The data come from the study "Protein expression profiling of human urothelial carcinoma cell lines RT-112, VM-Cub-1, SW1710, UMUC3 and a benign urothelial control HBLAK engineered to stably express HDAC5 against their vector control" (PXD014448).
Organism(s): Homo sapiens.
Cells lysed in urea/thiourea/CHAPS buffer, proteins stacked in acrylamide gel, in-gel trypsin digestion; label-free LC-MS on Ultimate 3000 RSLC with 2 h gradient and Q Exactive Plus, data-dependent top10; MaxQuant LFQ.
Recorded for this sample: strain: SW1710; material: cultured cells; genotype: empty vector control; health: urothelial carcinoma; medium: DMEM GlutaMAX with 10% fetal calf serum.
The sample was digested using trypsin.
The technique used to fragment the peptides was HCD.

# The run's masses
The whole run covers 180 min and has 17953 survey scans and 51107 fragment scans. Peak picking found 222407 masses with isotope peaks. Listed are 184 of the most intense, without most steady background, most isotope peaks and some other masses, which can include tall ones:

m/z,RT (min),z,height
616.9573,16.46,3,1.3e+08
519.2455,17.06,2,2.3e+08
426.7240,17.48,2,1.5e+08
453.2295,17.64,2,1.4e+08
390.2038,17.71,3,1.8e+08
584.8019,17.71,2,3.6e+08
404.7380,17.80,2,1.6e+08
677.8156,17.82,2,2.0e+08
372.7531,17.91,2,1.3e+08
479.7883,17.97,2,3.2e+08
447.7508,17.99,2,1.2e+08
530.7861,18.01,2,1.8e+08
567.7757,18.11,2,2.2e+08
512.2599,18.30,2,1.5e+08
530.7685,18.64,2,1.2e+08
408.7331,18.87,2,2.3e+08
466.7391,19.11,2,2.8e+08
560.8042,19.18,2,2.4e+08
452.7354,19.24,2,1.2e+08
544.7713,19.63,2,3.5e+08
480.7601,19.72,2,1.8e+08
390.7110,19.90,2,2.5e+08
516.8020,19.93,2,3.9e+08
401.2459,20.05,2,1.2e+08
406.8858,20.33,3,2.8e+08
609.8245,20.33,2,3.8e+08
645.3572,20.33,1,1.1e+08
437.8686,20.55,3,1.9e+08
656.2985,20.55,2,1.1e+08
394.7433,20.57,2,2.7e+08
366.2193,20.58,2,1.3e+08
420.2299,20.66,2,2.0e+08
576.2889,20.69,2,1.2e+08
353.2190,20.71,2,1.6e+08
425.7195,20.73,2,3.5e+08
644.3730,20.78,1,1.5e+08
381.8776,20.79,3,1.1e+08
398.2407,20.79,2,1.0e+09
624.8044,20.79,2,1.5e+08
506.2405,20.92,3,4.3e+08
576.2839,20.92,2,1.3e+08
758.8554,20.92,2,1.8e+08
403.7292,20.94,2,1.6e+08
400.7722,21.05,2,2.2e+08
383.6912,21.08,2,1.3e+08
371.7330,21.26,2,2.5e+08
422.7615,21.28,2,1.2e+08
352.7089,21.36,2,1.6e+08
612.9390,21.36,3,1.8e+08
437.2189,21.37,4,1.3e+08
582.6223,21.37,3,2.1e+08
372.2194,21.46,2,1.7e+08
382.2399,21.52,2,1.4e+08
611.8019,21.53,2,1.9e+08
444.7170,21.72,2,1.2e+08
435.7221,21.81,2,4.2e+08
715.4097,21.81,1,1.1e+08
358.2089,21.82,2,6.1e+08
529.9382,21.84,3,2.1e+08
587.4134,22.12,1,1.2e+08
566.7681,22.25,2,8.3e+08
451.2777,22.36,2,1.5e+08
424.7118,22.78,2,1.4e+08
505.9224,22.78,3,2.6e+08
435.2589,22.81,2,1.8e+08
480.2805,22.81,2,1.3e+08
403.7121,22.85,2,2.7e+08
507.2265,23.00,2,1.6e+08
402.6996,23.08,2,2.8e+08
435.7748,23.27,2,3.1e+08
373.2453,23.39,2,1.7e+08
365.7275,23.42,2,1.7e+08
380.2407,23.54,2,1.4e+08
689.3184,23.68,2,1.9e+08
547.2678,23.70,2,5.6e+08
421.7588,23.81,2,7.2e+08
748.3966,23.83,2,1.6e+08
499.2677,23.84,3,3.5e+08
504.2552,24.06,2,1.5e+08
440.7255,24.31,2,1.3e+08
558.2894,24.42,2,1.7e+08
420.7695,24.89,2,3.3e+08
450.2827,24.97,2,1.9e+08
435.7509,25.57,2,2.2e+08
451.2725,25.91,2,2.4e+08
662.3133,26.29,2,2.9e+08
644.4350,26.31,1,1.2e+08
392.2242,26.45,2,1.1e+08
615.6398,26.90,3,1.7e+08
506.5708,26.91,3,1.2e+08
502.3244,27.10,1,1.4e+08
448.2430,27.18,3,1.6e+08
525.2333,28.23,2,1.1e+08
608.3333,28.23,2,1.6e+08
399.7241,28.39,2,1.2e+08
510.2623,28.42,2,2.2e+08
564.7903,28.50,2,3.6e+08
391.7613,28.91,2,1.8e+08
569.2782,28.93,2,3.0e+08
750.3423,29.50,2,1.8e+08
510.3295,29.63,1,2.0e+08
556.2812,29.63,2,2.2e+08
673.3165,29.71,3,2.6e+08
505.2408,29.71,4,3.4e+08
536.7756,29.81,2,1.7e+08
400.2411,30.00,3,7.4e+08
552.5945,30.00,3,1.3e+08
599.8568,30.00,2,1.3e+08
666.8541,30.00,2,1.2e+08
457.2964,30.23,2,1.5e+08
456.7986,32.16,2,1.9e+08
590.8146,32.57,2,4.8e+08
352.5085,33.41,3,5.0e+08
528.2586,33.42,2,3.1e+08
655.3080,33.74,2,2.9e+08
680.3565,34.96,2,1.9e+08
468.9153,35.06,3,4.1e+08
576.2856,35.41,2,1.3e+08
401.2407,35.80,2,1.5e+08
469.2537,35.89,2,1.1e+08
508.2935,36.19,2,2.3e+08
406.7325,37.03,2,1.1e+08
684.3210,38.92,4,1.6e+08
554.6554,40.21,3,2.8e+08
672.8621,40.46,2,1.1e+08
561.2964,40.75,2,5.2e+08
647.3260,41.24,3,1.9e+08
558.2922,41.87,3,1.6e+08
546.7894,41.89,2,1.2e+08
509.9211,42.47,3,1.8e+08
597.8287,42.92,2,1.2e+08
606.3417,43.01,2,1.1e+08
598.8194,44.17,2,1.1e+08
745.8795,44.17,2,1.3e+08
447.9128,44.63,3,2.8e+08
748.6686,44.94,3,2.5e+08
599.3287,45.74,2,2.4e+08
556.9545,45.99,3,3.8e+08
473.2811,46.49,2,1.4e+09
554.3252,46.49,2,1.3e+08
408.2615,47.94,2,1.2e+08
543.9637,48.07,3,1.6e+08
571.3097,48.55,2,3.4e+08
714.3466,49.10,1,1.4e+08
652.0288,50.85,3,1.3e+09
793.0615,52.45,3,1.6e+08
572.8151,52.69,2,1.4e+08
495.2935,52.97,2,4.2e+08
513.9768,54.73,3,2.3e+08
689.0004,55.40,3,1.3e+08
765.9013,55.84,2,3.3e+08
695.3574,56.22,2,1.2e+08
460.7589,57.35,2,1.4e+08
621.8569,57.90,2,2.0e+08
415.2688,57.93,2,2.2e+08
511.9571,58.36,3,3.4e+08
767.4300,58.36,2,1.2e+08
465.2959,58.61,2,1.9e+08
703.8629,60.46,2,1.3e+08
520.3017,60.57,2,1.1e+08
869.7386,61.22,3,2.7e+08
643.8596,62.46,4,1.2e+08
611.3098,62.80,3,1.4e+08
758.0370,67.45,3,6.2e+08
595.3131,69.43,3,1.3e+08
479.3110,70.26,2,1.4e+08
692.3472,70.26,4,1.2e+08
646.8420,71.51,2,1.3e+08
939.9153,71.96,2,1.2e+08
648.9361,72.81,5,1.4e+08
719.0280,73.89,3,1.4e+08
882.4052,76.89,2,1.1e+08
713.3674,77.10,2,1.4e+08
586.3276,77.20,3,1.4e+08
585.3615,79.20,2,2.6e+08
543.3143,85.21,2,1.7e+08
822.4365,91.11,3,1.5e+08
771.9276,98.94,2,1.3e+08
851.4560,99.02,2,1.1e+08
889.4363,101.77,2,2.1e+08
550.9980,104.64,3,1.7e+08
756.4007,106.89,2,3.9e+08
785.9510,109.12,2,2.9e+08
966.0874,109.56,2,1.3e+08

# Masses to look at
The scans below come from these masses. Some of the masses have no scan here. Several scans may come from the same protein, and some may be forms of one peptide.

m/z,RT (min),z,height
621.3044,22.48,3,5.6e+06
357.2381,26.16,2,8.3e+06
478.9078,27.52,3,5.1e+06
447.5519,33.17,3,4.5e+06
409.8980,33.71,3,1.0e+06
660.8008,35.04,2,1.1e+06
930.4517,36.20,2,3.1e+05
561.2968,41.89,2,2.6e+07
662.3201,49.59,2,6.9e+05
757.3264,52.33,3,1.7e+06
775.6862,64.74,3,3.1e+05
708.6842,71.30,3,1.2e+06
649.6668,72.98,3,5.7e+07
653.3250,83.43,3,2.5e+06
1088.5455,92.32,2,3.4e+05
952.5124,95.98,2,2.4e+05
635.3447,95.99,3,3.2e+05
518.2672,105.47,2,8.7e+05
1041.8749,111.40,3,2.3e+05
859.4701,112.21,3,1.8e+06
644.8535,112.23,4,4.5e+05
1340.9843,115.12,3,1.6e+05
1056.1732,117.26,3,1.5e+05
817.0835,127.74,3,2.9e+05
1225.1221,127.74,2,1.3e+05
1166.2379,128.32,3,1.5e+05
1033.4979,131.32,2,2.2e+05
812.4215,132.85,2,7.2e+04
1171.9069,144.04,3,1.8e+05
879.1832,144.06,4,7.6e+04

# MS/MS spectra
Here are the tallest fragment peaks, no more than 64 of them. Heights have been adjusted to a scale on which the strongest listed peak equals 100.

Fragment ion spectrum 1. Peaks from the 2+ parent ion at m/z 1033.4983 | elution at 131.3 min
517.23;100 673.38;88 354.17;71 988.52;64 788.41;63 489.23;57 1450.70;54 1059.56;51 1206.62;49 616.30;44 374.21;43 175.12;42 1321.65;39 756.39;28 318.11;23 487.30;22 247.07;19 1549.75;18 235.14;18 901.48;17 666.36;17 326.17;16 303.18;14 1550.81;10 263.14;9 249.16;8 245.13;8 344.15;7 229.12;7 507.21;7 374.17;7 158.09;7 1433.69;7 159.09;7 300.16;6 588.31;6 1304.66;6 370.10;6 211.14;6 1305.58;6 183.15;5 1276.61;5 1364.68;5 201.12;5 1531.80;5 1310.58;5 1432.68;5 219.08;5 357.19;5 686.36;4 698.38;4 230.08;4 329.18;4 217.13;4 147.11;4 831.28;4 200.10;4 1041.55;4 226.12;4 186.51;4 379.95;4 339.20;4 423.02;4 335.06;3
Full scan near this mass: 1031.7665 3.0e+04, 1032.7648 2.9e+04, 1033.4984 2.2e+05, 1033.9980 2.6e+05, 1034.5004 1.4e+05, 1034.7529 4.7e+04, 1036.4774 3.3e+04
Assignment: [Gln->pyro-Glu]-QELYVEDFASIDWLAQR
Confidence: 0.99
Ion assignments: 158.09 y1-NH3; 159.09 imm. W; 175.12 y1; 200.10 internal AQ; 201.12 internal SI; 229.12 internal VE; 235.14 internal YV-CO; 263.14 internal YV; 303.18 y2; 326.17 a3; 344.15 internal VED; 354.17 b3; 357.19 y3-NH3; 374.21 y3; 487.30 y4; 489.23 a4; 507.21 internal YVED; 517.23 b4; 616.30 b5; 673.38 y5; 788.41 y6; 901.48 y7; 988.52 y8; 1041.55 y9-H2O; 1059.56 y9; 1206.62 y10; 1321.65 y11; 1432.68 y12-H2O; 1433.69 y12-H2O isotope; 1450.70 y12; 1549.75 y13

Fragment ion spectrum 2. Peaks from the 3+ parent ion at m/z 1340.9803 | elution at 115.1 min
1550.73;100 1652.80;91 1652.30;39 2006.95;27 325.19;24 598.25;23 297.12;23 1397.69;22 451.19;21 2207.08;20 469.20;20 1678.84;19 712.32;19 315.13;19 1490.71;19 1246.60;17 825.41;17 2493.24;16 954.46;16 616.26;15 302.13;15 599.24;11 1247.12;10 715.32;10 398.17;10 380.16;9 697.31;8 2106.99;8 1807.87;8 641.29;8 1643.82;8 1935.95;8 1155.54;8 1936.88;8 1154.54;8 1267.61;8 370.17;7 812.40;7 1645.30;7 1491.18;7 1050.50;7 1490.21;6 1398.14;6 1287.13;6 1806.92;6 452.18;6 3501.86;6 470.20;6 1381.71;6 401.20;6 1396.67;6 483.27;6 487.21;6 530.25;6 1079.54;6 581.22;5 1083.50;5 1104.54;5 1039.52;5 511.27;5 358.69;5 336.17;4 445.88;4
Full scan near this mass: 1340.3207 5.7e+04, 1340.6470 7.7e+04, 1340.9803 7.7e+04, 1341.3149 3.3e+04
Assignment: EGQTAEVPNLWSVDGEVTVAEQKPGEIAEELASSYER isolated at M+3
Confidence: 0.85
Next best: EGQTAEVPNLWSVDGEVTVAEQ[Deamidated]KPGEIAEELASSYER isolated at M+2, 0.10
Ion assignments for the first candidate: 297.12 b3-H2O; 302.13 internal TAE; 315.13 b3; 325.19 internal PNL; 398.17 b4-H2O; 401.20 internal TAEV; 469.20 b5-H2O; 487.21 b5; 511.27 internal PNLW; 598.25 b6-H2O; 599.24 b6-NH3; 616.26 b6; 641.29 y5; 697.31 b7-H2O; 712.32 y6; 715.32 b7; 825.41 y7; 954.46 y8; 1039.52 b10; 1083.50 y9; 1154.54 y10; 1155.54 y10 isotope; 1246.60 y23^2; 1267.61 y11; 1396.67 y12; 1490.21 y27^2; 1490.71 y27^2 isotope; 1550.73 y14; 1643.82 y30-NH3^2; 1645.30 b31-NH3^2; 1652.30 y30^2; 1652.80 y30^2 isotope; 1678.84 y15; 1806.92 y16; 1935.95 y17; 2006.95 y18; 2207.08 y20

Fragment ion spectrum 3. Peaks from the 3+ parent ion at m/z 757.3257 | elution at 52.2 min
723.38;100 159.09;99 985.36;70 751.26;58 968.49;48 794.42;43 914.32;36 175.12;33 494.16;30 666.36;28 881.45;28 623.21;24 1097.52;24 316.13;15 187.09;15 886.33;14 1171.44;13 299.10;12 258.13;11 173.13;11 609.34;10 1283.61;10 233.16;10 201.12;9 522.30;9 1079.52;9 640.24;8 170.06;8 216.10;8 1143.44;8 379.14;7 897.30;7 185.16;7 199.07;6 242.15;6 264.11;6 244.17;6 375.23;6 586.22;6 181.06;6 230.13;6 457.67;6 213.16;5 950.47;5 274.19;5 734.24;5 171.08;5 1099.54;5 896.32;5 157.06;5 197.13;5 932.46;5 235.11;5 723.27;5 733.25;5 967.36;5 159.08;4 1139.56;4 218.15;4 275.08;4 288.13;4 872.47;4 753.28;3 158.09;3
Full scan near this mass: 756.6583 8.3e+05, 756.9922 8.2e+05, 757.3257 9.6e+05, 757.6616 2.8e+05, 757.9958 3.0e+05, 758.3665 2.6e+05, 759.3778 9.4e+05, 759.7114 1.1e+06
Assignment: no confident match

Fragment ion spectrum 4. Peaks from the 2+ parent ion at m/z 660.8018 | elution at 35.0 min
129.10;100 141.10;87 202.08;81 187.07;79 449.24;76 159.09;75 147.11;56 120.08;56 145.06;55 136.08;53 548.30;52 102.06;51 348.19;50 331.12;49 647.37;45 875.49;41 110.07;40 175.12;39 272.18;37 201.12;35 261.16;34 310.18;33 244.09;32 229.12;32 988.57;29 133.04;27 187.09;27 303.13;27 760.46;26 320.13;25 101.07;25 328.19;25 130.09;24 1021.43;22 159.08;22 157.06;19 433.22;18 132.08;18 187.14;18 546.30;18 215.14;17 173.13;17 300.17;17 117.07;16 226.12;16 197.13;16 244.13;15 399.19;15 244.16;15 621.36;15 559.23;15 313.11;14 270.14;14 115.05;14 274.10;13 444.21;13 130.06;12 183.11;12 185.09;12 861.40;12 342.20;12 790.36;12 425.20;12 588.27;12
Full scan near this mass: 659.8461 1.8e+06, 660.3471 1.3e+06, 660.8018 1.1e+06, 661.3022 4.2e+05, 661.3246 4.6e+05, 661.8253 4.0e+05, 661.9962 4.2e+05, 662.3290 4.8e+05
Assignment: LWC[Carbamidomethyl]ATTYDYK
Confidence: 0.99
Ion assignments: 129.10 y1-H2O; 130.09 y1-NH3; 133.04 imm. C(cam); 136.08 imm. Y; 147.11 y1; 159.09 imm. W; 272.18 a2; 300.17 b2; 310.18 y2; 588.27 y4; 790.36 y6; 861.40 y7; 1021.43 y8

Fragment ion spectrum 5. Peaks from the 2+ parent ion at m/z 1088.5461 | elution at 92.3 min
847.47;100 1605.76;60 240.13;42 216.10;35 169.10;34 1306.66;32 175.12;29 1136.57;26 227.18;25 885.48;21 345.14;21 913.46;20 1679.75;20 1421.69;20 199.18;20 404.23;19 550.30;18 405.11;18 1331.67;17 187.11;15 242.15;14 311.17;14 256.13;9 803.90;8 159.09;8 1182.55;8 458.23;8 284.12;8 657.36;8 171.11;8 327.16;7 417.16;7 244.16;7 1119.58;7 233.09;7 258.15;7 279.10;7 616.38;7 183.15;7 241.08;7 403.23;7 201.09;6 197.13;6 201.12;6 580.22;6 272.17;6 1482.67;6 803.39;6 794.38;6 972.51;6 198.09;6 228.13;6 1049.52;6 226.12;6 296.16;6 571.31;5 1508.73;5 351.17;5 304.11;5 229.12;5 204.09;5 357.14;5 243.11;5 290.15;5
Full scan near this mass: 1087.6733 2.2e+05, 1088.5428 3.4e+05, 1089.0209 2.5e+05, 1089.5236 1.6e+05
Assignment: LLSQEPSN[Deamidated]GISSDPTVFLDR
Confidence: 0.99
Ion assignments: 171.11 internal GI; 175.12 y1; 198.09 internal SQ-H2O; 199.18 a2; 201.12 internal LS; 216.10 internal SQ; 227.18 b2; 229.12 internal LD; 240.13 internal GIS-H2O; 258.15 internal GIS; 290.15 y2; 345.14 internal SQE; 357.14 internal PSN[Deamidated]G; 403.23 y3; 458.23 internal LSQE; 550.30 y4; 571.31 b5; 794.38 y15-H2O^2; 803.39 y15^2; 803.90 y15^2 isotope; 847.47 y7; 1049.52 y9; 1136.57 y10; 1306.66 y12; 1421.69 y13; 1508.73 y14; 1605.76 y15

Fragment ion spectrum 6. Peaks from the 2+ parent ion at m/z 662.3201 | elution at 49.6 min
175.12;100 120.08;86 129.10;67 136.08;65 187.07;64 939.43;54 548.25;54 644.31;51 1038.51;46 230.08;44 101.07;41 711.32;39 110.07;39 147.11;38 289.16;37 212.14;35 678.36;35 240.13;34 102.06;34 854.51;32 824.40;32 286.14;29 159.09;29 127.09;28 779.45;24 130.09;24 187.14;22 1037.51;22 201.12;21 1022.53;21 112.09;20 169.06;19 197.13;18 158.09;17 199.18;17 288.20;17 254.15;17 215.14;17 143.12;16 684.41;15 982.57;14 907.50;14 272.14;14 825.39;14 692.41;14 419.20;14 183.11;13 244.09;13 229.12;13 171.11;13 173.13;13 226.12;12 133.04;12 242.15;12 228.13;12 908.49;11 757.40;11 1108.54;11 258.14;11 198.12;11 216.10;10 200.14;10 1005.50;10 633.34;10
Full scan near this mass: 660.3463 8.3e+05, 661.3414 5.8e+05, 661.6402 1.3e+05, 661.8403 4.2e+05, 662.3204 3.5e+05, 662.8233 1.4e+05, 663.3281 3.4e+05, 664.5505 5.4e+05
Assignment: EGVVDIYNC[Carbamidomethyl]VR
Confidence: 0.99
Ion assignments: 102.06 a1; 112.09 imm. R-NH3; 133.04 imm. C(cam); 136.08 imm. Y; 158.09 y1-NH3; 169.06 b2-H2O; 175.12 y1; 187.07 b2; 258.14 a3; 286.14 b3; 711.32 y5; 824.40 y6; 939.43 y7; 1038.51 y8
Apparently also in the isolation window: EGIDQSYQLLR, charge 2, m/z 661.34; its peaks: 288.20 y2; 692.41 y5; 779.45 y6; 907.50 y7; 1022.53 y8

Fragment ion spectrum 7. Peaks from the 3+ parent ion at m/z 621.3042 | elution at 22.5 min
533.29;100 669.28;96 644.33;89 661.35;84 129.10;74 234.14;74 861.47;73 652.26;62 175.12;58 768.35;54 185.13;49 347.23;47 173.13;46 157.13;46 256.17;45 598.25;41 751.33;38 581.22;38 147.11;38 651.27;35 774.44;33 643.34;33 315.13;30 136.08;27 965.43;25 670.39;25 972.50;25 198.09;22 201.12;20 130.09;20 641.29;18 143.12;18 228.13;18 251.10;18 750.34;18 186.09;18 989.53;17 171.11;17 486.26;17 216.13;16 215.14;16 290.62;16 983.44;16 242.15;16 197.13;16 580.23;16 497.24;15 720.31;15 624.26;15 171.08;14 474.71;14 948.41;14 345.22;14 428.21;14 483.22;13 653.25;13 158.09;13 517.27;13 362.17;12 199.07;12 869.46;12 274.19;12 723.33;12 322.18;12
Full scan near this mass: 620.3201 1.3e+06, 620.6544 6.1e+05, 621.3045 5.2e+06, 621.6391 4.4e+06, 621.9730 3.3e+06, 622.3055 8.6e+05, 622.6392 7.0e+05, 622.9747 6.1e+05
Assignment: TSQHLGSGQSAVRNGSM[Oxidation]K isolated at M+1
Confidence: 0.50
Next best: TSQHLGSGQSAVRN[Deamidated]GSM[Oxidation]K, 0.10; other, 0.40
Ion assignments for the first candidate: 129.10 y1-H2O; 130.09 y1-NH3; 147.11 y1; 171.08 b2-H2O; 483.22 b10-H2O^2; 750.34 b8-H2O; 751.33 b8-NH3; 768.35 b8; 965.43 b10-H2O; 983.44 b10

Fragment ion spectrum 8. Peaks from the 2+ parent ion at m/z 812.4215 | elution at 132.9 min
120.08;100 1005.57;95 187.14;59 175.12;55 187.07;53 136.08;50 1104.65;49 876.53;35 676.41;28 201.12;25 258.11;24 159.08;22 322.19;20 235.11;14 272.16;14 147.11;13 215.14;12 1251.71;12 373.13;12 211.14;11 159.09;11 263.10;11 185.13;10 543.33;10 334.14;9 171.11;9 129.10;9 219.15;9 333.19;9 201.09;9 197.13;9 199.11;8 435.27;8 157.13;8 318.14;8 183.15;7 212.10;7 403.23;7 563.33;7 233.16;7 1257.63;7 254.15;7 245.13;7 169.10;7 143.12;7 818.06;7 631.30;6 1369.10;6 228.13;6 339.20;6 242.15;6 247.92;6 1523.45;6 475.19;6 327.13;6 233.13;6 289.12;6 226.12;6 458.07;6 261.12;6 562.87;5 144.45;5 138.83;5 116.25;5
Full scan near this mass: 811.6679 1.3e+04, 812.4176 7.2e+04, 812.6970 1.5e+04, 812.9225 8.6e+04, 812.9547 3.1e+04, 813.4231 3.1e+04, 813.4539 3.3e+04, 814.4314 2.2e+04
Assignment: GEADFVESLLQLFR
Confidence: 0.99
Ion assignments: 120.08 imm. F; 159.08 a2; 175.12 y1; 187.07 b2; 201.09 internal EA; 201.12 internal SL; 235.11 internal DF-CO; 242.15 internal LQ; 258.11 b3; 263.10 internal DF; 322.19 y2; 334.14 internal ADF; 373.13 b4; 435.27 y3; 563.33 y4; 676.41 y5; 876.53 y7; 1005.57 y8; 1104.65 y9; 1251.71 y10

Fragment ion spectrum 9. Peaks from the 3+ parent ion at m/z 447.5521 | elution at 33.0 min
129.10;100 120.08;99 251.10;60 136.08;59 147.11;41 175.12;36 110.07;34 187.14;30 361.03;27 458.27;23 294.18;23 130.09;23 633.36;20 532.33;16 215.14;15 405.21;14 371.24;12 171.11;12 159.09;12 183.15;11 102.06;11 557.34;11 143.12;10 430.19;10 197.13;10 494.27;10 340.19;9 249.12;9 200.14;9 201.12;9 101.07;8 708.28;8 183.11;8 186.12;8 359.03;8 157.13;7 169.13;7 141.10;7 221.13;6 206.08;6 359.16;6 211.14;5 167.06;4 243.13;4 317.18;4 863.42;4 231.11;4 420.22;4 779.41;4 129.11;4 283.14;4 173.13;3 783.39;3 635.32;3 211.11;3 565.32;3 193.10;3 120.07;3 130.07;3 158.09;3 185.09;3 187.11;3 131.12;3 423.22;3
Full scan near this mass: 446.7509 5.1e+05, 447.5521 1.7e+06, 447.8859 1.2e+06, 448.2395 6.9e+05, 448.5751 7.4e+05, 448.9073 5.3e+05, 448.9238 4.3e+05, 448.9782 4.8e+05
Assignment: DYAKDDPLEFK
Confidence: 0.99
Ion assignments: 102.06 imm. E; 120.08 imm. F; 129.10 y1-H2O; 130.09 y1-NH3; 136.08 imm. Y; 147.11 y1; 251.10 a2; 294.18 y2; 317.18 y5^2; 340.19 internal PLE; 359.16 internal KDD; 405.21 y3-H2O; 423.22 y3; 430.19 internal AKDD; 633.36 y5; 708.28 b6; 863.42 y7

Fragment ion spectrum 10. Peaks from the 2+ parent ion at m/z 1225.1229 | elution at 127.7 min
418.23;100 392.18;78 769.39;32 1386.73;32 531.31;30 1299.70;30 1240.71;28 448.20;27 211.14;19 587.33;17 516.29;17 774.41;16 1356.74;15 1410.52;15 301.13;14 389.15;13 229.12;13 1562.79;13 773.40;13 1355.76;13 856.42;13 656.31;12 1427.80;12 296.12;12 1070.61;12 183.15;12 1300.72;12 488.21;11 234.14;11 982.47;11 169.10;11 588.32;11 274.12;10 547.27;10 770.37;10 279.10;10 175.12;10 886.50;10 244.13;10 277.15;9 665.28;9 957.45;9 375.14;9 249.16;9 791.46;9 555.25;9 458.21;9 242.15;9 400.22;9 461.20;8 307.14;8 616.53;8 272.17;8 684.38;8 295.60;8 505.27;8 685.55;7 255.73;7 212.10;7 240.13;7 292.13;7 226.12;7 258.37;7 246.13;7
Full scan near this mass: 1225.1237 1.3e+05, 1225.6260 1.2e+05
Assignment: IYDLC[Carbamidomethyl]VDALSPTFYFLLPSSK
Confidence: 0.99
Ion assignments: 234.14 y2; 249.16 a2; 277.15 b2; 375.14 internal C[Carbamidomethyl]VD; 389.15 internal DLC[Carbamidomethyl]; 392.18 b3; 400.22 y4-H2O; 418.23 y4; 458.21 internal FYF; 488.21 internal DLC[Carbamidomethyl]V; 505.27 b4; 531.31 y5; 656.31 internal PTFYF; 769.39 internal PTFYFL; 791.46 y7; 1299.70 y11; 1386.73 y12

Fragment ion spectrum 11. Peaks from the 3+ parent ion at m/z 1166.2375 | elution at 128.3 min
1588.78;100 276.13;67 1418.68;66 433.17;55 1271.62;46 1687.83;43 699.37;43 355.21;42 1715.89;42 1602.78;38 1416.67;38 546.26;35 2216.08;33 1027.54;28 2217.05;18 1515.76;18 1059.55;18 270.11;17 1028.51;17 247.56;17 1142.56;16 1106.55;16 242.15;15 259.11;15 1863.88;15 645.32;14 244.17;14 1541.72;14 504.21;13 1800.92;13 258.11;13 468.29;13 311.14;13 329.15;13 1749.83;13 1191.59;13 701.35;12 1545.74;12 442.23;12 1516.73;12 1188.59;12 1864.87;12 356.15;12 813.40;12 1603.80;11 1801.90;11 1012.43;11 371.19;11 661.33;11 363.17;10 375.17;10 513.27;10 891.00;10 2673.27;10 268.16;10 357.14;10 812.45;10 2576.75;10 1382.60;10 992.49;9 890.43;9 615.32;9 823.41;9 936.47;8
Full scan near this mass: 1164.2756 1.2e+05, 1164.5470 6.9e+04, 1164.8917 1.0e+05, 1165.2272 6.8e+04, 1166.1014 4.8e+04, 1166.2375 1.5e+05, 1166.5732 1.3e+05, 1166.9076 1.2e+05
Assignment: not identified

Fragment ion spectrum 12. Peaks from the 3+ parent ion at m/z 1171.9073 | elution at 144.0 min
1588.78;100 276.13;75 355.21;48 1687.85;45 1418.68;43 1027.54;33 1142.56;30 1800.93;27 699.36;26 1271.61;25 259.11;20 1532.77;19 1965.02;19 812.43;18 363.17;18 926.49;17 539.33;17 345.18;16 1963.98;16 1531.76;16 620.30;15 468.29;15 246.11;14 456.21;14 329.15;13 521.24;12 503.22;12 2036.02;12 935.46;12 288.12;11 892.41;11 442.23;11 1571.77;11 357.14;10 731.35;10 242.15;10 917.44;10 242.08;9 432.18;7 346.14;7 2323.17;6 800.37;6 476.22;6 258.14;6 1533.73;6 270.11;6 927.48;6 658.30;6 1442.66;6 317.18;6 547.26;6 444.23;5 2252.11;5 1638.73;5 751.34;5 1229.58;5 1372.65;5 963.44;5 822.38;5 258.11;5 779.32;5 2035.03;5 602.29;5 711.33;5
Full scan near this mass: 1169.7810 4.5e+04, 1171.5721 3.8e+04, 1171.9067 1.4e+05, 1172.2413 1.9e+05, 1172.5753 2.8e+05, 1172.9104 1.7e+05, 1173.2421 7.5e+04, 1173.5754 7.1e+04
Assignment: FQSSAVMALQEASEAYLVGLFEDTNLC[Carbamidomethyl]AIHAK
Confidence: 0.99
Ion assignments: 242.15 internal LQ; 246.11 internal SSA; 258.11 internal QE; 258.14 internal SAV; 259.11 b2-NH3; 270.11 internal EAS-H2O; 276.13 b2; 288.12 internal EAS; 329.15 internal QEA; 345.18 internal SSAV; 346.14 b3-NH3; 355.21 y3; 363.17 b3; 432.18 b4-H2O; 442.23 internal ALQE; 444.23 internal MALQ; 468.29 y4; 503.22 b5-H2O; 521.24 b5; 539.33 y5; 602.29 b6-H2O; 620.30 b6; 699.36 y6; 751.34 b7; 822.38 b8; 926.49 y8; 935.46 b9; 1027.54 y9; 1142.56 y10; 1271.61 y11; 1418.68 y12; 1531.76 y13; 1532.77 y28^2; 1571.77 y14-NH3; 1588.78 y14; 1687.85 y15; 1800.93 y16; 1963.98 y17; 2035.03 y18

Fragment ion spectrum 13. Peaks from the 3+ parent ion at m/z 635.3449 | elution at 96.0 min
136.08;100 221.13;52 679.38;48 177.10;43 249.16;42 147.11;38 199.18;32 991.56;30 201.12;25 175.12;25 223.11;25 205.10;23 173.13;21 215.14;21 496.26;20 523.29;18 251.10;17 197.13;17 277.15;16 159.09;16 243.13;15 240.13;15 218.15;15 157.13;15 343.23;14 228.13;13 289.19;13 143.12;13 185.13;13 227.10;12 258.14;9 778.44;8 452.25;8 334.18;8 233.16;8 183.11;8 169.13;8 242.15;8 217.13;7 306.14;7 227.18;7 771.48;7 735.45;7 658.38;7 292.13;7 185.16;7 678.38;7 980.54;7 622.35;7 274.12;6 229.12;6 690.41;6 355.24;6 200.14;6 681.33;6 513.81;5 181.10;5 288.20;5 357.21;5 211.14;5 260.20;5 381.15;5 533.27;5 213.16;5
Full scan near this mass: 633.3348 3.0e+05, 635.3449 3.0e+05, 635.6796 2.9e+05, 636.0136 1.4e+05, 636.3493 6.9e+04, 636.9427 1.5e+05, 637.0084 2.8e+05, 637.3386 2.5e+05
Assignment: GFSYLVTGVTTVGVAYAAK
Confidence: 0.99
Ion assignments: 136.08 imm. Y; 147.11 y1; 177.10 a2; 200.14 y2-H2O; 201.12 y2-NH3; 205.10 b2; 218.15 y2; 228.13 internal GVA; 240.13 internal VTG-H2O; 258.14 internal VTG; 274.12 b3-H2O; 289.19 y3; 292.13 b3; 306.14 internal AYA; 334.18 internal VAY; 357.21 internal VTGV; 452.25 y4; 523.29 y5; 622.35 y6; 679.38 y7; 778.44 y8; 980.54 y10

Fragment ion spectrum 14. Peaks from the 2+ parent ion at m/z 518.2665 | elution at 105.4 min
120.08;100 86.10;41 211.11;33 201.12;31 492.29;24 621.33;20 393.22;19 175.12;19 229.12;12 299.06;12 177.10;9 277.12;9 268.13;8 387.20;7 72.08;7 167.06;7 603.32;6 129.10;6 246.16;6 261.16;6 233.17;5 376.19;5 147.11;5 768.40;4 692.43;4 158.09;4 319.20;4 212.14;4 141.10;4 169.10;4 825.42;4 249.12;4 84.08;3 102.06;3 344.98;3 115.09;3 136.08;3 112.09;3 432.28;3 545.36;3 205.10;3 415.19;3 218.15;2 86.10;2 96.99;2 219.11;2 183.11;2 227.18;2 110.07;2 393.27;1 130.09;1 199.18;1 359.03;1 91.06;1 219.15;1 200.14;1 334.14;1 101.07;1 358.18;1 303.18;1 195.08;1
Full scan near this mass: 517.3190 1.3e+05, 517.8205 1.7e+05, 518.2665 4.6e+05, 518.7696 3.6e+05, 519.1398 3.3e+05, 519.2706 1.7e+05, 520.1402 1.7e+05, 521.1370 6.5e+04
Assignment: LN[Ammonia-loss]GFEVFAR
Confidence: 0.75
Next best: other, 0.25
Ion assignments: 72.08 imm. V; 86.10 imm. L/I; 102.06 imm. E; 112.09 imm. R-NH3; 120.08 imm. F; 158.09 y1-NH3; 175.12 y1; 177.10 internal GF-CO; 183.11 a2; 201.12 internal EV-CO; 205.10 internal GF; 211.11 b2; 219.11 internal FA; 229.12 internal EV; 246.16 y2; 249.12 internal FE-CO; 268.13 b3; 277.12 internal FE; 334.14 internal GFE; 376.19 y3-NH3; 387.20 a4; 393.22 y3; 415.19 b4; 492.29 y4; 603.32 y5-H2O; 621.33 y5; 768.40 y6; 825.42 y7

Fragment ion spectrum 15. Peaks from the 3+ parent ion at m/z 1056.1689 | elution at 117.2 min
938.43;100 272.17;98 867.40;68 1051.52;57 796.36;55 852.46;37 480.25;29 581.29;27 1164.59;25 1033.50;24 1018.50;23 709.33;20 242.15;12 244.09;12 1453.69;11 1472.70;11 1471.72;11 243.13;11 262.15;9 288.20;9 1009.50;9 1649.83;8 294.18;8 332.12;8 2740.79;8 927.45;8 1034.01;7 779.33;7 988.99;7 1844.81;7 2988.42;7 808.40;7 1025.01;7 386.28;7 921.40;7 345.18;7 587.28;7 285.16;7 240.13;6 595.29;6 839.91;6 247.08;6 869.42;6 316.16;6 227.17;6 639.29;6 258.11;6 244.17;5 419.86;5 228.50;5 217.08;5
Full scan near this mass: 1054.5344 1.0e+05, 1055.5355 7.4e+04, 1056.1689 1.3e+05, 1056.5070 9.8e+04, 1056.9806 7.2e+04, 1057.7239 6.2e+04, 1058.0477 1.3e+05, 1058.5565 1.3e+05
Assignment: GSLSGSN[Deamidated]AGITSIEFDSAGSYLLAASNDFASR
Confidence: 0.45
Next best: GSLSGSNAGITSIEFDSAGSYLLAASNDFASR isolated at M+1, 0.45
Ion assignments for the first candidate: 227.17 internal LL; 240.13 b3-H2O; 242.15 internal AGI; 243.13 internal IE; 244.09 internal N[Deamidated]AG; 262.15 y2; 316.16 y3-NH3; 345.18 b4; 480.25 y4; 595.29 y5; 709.33 y6; 779.33 y7-NH3; 796.36 y7; 867.40 y8; 921.40 y9-NH3; 938.43 y9; 1033.50 b12; 1051.52 y10; 1164.59 y11; 1453.69 y14-H2O; 1471.72 y14

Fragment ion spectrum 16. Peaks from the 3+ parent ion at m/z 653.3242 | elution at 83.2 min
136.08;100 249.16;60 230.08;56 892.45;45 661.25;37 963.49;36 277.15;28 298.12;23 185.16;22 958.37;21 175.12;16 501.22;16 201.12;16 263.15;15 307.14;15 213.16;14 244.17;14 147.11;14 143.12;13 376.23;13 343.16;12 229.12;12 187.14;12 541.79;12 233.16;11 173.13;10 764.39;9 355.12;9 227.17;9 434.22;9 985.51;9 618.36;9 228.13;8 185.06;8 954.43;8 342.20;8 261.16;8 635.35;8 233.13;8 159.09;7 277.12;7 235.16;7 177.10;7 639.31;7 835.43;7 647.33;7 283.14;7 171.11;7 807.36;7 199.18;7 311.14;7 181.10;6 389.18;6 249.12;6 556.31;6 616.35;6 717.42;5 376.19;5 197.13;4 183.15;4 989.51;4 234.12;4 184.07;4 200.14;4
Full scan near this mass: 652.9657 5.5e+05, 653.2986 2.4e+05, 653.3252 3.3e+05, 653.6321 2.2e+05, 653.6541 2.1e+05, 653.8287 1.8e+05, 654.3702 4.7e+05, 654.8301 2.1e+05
Assignment: LFQQVPYQFC[Carbamidomethyl]NVVC[Carbamidomethyl]R
Confidence: 0.90
Ion assignments: 136.08 imm. Y; 175.12 y1; 233.16 a2; 261.16 b2; 434.22 y3; 616.35 b5; 647.33 y5; 807.36 y6; 954.43 y7

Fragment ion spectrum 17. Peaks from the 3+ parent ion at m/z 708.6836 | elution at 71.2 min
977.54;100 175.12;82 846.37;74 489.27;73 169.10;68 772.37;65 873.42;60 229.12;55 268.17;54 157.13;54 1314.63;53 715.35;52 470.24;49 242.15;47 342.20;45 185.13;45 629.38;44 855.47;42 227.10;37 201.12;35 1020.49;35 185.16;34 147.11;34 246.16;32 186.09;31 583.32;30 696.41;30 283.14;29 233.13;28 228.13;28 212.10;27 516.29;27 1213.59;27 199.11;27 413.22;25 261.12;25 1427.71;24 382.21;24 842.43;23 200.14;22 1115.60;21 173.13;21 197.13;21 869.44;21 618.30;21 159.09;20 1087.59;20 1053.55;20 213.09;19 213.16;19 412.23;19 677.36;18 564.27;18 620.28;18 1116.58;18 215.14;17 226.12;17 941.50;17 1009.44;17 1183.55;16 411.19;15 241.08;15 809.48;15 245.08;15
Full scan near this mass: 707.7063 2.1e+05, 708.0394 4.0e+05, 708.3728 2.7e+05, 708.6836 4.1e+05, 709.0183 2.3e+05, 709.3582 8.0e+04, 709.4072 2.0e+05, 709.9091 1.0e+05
Assignment: VQKEDIEVYFTGPGWEAR
Confidence: 0.99
Ion assignments: 159.09 imm. W; 175.12 y1; 200.14 a2; 212.10 internal GPG; 228.13 b2; 246.16 y2; 342.20 internal IEV; 618.30 y5; 715.35 y6; 772.37 y7; 842.43 b7; 873.42 y8; 941.50 b8; 1020.49 y9; 1183.55 y10

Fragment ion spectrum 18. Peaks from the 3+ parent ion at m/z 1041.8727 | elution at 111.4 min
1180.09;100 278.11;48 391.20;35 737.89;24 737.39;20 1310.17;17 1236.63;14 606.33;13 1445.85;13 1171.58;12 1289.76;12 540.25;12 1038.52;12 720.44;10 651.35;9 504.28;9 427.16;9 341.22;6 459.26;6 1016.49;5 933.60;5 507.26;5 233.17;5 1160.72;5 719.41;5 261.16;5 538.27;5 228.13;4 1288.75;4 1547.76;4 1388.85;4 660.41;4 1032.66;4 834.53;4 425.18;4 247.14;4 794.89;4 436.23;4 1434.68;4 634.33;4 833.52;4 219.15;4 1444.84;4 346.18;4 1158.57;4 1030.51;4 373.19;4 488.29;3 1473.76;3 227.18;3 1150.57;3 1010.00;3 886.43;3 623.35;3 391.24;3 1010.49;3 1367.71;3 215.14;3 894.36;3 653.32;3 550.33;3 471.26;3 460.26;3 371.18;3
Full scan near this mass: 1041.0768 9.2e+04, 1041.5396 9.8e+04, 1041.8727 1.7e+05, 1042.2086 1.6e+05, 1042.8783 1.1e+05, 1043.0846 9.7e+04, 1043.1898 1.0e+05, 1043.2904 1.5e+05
Assignment: YNLIFIPSVGPGYIDTSIRPWNTQNTR isolated at M+1
Confidence: 0.90
Ion assignments: 227.18 internal LI; 228.13 internal NL; 233.17 internal IF-CO; 261.16 internal IF; 278.11 b2; 341.22 internal NLI; 373.19 b3-H2O; 391.20 b3; 488.29 internal NLIF; 504.28 b4; 623.35 a5; 634.33 b5-NH3; 651.35 b5; 737.39 y12^2; 737.89 y12^2 isotope; 794.89 y13^2; 1010.00 y17^2; 1016.49 y8; 1038.52 y18^2; 1171.58 y21-NH3^2; 1180.09 y21^2; 1236.63 y22^2; 1310.17 y23^2; 1473.76 y12

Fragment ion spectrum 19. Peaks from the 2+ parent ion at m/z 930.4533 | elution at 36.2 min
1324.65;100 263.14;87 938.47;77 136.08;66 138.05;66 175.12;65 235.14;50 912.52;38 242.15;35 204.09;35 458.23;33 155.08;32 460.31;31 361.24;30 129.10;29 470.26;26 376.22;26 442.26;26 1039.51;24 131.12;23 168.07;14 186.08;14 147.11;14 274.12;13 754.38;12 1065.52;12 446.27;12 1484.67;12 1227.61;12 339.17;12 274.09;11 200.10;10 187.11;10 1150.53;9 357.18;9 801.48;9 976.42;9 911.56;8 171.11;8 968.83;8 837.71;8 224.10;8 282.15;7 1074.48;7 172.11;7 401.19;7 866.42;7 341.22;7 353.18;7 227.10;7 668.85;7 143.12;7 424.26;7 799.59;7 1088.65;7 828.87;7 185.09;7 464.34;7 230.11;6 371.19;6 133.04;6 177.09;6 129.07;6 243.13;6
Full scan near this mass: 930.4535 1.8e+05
Assignment: YVLC[Carbamidomethyl]PSTTPSPAQPADR
Confidence: 0.99
Ion assignments: 133.04 imm. C(cam); 136.08 imm. Y; 172.11 internal AQ-CO; 175.12 y1; 185.09 internal PS; 200.10 internal AQ; 235.14 a2; 263.14 b2; 274.12 internal LC[Carbamidomethyl]; 353.18 internal PSPA; 376.22 b3; 458.23 y4; 754.38 y7; 938.47 y9; 1039.51 y10; 1324.65 y13; 1484.67 y14

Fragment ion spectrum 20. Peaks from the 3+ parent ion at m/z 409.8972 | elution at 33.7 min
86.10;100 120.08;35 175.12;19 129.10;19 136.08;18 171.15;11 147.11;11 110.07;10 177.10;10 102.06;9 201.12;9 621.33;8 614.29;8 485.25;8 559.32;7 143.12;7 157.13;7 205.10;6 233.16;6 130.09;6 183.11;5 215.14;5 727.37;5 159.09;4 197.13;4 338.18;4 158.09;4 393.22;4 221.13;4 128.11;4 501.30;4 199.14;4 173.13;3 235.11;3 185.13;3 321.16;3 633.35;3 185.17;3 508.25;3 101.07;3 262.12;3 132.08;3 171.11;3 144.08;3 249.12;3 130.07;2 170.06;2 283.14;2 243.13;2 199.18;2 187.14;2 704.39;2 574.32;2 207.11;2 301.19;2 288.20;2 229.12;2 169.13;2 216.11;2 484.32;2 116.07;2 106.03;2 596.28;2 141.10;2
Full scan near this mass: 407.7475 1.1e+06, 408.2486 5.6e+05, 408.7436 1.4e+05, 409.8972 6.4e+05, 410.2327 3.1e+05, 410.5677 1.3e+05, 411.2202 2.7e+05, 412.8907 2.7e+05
Assignment: KATSILEFYR
Confidence: 0.99
Ion assignments: 86.10 imm. L/I; 102.06 imm. E; 120.08 imm. F; 136.08 imm. Y; 158.09 y1-NH3; 173.13 internal SI-CO; 175.12 y1; 183.11 b2-NH3; 201.12 internal SI; 243.13 y3^2; 301.19 b3; 321.16 y2-NH3; 338.18 y2; 485.25 y3; 501.30 b5; 596.28 y4-H2O; 614.29 y4; 727.37 y5

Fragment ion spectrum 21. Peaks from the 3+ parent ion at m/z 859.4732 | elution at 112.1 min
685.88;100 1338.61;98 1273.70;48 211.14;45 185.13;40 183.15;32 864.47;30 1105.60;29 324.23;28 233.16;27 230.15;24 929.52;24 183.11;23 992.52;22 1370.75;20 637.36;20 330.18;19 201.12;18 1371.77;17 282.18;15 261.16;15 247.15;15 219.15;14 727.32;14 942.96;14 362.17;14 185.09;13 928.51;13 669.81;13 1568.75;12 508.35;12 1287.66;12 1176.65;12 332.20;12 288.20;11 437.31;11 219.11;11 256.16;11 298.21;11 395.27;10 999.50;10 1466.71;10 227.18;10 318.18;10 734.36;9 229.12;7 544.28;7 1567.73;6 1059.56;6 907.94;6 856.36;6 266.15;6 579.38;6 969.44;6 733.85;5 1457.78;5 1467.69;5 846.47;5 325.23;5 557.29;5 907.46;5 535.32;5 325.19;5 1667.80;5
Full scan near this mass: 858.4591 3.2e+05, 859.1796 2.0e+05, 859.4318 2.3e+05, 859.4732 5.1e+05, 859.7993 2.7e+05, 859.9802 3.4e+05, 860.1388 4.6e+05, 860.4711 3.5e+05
Assignment: ALAPLLLAFVTKPNSALESC[Carbamidomethyl]SFAR
Confidence: 0.90
Ion assignments: 185.13 b2; 256.16 b3; 282.18 internal LAP; 298.21 internal LLA; 318.18 internal AFV; 324.23 internal PLL; 332.20 internal LAF; 395.27 internal LAPL; 437.31 internal PLLL; 508.35 internal PLLLA; 579.38 b6; 669.81 y12^2; 727.32 y6; 733.85 y13^2; 734.36 y13^2 isotope; 856.36 y7; 907.46 y16^2; 942.96 y17^2; 969.44 y8; 999.50 y18^2; 1338.61 y12; 1466.71 y13; 1567.73 y14

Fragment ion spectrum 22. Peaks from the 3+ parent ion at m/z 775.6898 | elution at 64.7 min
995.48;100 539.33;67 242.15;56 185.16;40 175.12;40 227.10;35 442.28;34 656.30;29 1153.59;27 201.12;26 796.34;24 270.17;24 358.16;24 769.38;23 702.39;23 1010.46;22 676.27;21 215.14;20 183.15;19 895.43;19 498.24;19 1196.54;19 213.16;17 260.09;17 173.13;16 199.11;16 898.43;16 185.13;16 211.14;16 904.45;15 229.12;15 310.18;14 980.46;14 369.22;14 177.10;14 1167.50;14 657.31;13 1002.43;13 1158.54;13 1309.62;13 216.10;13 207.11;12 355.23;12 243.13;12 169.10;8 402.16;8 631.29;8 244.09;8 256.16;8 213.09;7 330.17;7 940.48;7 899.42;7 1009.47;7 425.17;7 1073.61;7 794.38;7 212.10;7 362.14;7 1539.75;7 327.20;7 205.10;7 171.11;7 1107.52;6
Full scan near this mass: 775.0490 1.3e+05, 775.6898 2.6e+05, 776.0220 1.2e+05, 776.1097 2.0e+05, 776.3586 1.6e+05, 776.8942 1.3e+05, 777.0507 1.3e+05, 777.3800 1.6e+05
Assignment: HNPPDDIGSSFYPELGSYSSR
Confidence: 0.90
Ion assignments: 175.12 y1; 425.17 internal PPDD; 498.24 y9^2; 656.30 y6; 676.27 b6; 769.38 y7; 898.43 y8; 995.48 y9; 1002.43 b10-H2O; 1158.54 y10; 1167.50 b11

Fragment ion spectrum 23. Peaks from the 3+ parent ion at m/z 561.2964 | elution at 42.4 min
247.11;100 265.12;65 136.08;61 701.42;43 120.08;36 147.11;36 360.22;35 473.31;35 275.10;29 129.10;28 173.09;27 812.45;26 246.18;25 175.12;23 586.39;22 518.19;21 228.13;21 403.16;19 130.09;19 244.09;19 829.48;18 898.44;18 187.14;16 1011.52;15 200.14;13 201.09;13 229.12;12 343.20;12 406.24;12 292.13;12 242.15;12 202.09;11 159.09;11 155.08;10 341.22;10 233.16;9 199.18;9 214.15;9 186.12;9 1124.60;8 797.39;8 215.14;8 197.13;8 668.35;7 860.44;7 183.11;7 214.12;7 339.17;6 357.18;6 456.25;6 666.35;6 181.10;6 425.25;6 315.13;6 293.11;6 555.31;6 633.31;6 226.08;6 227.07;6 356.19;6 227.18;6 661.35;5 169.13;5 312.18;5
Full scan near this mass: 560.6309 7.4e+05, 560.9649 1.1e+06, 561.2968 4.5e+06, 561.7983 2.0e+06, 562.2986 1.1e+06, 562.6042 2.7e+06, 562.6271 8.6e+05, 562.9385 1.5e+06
Assignment: LNIDKISEH[Carbamidomethyl]VEEAK
Confidence: 0.30
Next best: other, 0.70
Ion assignments: 129.10 y1-H2O; 130.09 y1-NH3; 147.11 y1; 200.14 a2; 228.13 b2; 341.22 b3; 456.25 b4; 668.35 b11^2

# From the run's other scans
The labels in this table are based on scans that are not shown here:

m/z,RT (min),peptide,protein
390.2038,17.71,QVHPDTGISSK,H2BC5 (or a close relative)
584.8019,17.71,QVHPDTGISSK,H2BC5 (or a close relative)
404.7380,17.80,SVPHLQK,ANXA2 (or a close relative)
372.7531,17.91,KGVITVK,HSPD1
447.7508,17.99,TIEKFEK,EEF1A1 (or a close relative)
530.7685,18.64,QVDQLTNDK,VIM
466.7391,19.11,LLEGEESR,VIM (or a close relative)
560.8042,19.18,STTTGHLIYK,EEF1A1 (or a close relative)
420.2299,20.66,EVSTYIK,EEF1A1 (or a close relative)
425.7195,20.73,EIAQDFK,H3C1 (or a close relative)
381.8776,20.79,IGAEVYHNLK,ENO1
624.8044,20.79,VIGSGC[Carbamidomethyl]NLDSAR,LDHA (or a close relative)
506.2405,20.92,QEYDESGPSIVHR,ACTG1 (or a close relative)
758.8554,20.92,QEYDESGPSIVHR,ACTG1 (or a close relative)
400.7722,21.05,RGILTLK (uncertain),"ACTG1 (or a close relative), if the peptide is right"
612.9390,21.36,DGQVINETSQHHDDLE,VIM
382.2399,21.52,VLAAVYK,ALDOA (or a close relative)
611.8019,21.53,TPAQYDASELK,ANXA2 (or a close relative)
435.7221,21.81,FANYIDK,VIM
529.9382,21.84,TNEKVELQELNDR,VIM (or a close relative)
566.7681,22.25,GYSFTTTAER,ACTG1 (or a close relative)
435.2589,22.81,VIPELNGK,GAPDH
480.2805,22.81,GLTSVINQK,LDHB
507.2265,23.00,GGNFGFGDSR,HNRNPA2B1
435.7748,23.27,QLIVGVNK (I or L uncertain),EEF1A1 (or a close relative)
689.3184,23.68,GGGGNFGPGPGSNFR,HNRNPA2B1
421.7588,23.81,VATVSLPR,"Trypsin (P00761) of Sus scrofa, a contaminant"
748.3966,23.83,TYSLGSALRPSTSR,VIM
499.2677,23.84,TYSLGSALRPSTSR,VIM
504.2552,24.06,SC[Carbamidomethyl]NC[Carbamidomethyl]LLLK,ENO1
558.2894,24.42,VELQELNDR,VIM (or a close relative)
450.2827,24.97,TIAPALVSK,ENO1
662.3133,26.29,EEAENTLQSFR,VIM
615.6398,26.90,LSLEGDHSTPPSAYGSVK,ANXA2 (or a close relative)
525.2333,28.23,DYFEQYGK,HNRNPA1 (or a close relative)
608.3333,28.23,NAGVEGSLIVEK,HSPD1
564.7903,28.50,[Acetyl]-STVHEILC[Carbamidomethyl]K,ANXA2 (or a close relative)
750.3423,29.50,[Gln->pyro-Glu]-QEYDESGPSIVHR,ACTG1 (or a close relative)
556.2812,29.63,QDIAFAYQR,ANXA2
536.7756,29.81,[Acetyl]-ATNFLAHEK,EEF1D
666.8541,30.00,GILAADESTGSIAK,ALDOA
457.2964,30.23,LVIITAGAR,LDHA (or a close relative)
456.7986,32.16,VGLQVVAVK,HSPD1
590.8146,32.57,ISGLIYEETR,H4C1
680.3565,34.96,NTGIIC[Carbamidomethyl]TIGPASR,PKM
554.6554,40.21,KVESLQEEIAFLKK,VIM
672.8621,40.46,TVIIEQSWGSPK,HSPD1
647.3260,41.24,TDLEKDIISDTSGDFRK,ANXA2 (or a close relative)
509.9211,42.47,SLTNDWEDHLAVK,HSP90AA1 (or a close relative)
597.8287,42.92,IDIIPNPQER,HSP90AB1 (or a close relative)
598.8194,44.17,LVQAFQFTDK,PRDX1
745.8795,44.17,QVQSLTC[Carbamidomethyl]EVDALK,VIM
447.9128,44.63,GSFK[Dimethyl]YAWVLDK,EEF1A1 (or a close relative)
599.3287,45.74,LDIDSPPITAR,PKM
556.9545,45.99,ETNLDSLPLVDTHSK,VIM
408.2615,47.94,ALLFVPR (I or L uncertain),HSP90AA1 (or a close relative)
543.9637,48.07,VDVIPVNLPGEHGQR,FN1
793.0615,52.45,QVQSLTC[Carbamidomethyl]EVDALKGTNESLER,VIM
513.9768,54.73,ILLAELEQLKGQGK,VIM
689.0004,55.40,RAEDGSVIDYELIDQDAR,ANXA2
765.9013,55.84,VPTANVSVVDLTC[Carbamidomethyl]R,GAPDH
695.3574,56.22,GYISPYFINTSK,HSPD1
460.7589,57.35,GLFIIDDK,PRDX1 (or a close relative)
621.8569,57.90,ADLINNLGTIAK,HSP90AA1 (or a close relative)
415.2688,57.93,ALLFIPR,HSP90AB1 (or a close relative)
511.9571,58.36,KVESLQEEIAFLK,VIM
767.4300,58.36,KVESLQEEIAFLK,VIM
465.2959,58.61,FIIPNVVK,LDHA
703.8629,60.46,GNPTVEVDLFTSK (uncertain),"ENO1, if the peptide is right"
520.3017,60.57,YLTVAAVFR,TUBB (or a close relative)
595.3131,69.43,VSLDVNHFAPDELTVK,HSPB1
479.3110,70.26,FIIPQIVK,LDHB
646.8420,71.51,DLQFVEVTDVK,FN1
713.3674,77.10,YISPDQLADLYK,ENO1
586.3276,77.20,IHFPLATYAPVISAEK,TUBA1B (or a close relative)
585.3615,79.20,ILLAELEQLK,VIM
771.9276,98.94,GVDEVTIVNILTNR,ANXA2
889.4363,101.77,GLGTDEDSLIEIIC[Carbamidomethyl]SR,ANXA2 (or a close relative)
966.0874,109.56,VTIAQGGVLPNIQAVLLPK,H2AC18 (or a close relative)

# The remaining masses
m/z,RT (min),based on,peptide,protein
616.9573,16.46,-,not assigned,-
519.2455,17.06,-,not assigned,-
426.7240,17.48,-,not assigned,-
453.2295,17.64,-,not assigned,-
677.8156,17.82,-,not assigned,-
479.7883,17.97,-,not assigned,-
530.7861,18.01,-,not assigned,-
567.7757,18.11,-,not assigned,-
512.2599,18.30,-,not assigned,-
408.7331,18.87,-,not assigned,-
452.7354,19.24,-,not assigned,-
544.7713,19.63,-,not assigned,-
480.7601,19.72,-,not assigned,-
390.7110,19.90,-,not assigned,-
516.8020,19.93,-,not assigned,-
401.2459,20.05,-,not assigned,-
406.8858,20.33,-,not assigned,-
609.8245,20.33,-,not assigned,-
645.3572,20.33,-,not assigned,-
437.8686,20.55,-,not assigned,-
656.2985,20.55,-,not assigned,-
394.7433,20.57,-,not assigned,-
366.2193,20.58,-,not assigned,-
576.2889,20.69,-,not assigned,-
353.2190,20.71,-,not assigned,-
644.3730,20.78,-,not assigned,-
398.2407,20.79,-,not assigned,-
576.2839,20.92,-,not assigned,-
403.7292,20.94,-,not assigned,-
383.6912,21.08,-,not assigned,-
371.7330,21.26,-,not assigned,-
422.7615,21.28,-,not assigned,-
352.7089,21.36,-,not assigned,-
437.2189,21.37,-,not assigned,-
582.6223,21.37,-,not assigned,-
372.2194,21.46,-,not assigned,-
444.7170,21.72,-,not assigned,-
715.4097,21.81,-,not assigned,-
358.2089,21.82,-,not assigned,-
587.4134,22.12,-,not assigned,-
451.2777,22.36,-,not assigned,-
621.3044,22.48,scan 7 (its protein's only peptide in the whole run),TSQHLGSGQSAVRNGSM[Oxidation]K isolated at M+1 (only a guess),"TANC1, if the peptide is right (rests on one peptide)"
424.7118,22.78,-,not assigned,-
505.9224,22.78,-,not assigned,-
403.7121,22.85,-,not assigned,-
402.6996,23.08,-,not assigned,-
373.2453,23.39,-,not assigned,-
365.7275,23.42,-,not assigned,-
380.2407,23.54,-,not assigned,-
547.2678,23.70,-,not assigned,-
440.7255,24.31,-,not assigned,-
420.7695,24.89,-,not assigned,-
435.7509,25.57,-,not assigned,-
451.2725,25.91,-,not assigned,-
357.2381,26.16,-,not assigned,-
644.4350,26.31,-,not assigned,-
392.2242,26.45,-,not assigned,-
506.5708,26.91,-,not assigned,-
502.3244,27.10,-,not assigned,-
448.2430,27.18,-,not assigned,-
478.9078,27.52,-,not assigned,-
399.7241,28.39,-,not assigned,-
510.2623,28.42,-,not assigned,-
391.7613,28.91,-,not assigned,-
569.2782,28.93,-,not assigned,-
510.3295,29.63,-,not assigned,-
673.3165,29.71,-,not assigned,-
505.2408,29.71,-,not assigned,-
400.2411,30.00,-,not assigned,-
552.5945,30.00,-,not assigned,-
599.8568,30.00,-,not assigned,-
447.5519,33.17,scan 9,DYAKDDPLEFK,ITGAV
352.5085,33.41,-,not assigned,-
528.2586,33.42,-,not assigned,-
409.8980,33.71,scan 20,KATSILEFYR,MRPL3
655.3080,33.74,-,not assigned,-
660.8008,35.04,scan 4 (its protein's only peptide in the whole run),LWC[Carbamidomethyl]ATTYDYK,SEL1L (rests on one peptide)
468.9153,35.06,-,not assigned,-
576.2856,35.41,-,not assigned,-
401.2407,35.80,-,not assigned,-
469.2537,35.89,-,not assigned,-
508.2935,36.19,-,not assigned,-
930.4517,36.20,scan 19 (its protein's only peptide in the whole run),YVLC[Carbamidomethyl]PSTTPSPAQPADR,AXL (rests on one peptide)
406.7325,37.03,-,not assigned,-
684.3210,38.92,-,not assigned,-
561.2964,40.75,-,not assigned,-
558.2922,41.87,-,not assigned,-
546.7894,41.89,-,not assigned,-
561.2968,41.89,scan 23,LNIDKISEH[Carbamidomethyl]VEEAK (only a guess),"STX3, if the peptide is right"
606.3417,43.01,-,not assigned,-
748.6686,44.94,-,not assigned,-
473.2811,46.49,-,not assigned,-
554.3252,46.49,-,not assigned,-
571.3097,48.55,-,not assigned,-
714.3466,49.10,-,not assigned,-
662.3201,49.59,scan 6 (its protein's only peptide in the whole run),EGVVDIYNC[Carbamidomethyl]VR,PTPRM (rests on one peptide)
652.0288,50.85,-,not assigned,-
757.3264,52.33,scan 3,not assigned,-
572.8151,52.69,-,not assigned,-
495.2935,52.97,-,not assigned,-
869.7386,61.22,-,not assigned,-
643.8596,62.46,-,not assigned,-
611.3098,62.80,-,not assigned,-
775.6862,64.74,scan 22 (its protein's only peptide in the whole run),HNPPDDIGSSFYPELGSYSSR,MANEA (rests on one peptide)
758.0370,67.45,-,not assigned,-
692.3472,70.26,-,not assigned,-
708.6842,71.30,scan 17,VQKEDIEVYFTGPGWEAR,RELA
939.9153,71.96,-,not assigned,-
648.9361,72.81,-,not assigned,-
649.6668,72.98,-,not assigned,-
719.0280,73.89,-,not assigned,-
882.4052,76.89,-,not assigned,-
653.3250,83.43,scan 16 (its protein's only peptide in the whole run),LFQQVPYQFC[Carbamidomethyl]NVVC[Carbamidomethyl]R,PARP9 (rests on one peptide)
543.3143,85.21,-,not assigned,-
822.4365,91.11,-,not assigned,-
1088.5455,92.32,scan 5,LLSQEPSN[Deamidated]GISSDPTVFLDR,TNPO3
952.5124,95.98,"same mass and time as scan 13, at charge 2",GFSYLVTGVTTVGVAYAAK,UQCRFS1 (or a close relative)
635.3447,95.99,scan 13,GFSYLVTGVTTVGVAYAAK,UQCRFS1 (or a close relative)
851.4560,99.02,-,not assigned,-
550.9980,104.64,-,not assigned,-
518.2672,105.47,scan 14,LN[Ammonia-loss]GFEVFAR (uncertain),"ITGAV, if the peptide is right"
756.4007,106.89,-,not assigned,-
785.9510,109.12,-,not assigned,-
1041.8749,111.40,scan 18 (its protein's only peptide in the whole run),YNLIFIPSVGPGYIDTSIRPWNTQNTR isolated at M+1,MANEA (rests on one peptide)
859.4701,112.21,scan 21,ALAPLLLAFVTKPNSALESC[Carbamidomethyl]SFAR,RANGAP1
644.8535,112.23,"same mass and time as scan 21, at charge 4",ALAPLLLAFVTKPNSALESC[Carbamidomethyl]SFAR,RANGAP1
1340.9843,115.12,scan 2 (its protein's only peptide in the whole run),EGQTAEVPNLWSVDGEVTVAEQKPGEIAEELASSYER isolated at M+3,SNX29 (rests on one peptide)
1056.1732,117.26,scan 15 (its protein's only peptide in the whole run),GSLSGSN[Deamidated]AGITSIEFDSAGSYLLAASNDFASR (uncertain),ATG16L1 (rests on one peptide)
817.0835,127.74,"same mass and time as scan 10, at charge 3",IYDLC[Carbamidomethyl]VDALSPTFYFLLPSSK,UBR4
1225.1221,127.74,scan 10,IYDLC[Carbamidomethyl]VDALSPTFYFLLPSSK,UBR4
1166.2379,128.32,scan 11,not assigned,-
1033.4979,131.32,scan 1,[Gln->pyro-Glu]-QELYVEDFASIDWLAQR,LSS
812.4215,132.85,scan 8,GEADFVESLLQLFR,DOCK1
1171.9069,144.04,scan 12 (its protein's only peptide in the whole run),FQSSAVMALQEASEAYLVGLFEDTNLC[Carbamidomethyl]AIHAK,H3C15 (rests on one peptide)
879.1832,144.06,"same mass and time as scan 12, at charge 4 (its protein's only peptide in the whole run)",FQSSAVMALQEASEAYLVGLFEDTNLC[Carbamidomethyl]AIHAK,H3C15 (rests on one peptide)

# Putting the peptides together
- Scans 18 and 22: 2 peptides of Glycoprotein endo-alpha-1,2-mannosidase (MANEA, Q5SRI9). These scans cover residues 144-164 and 348-374 of its 462 residues.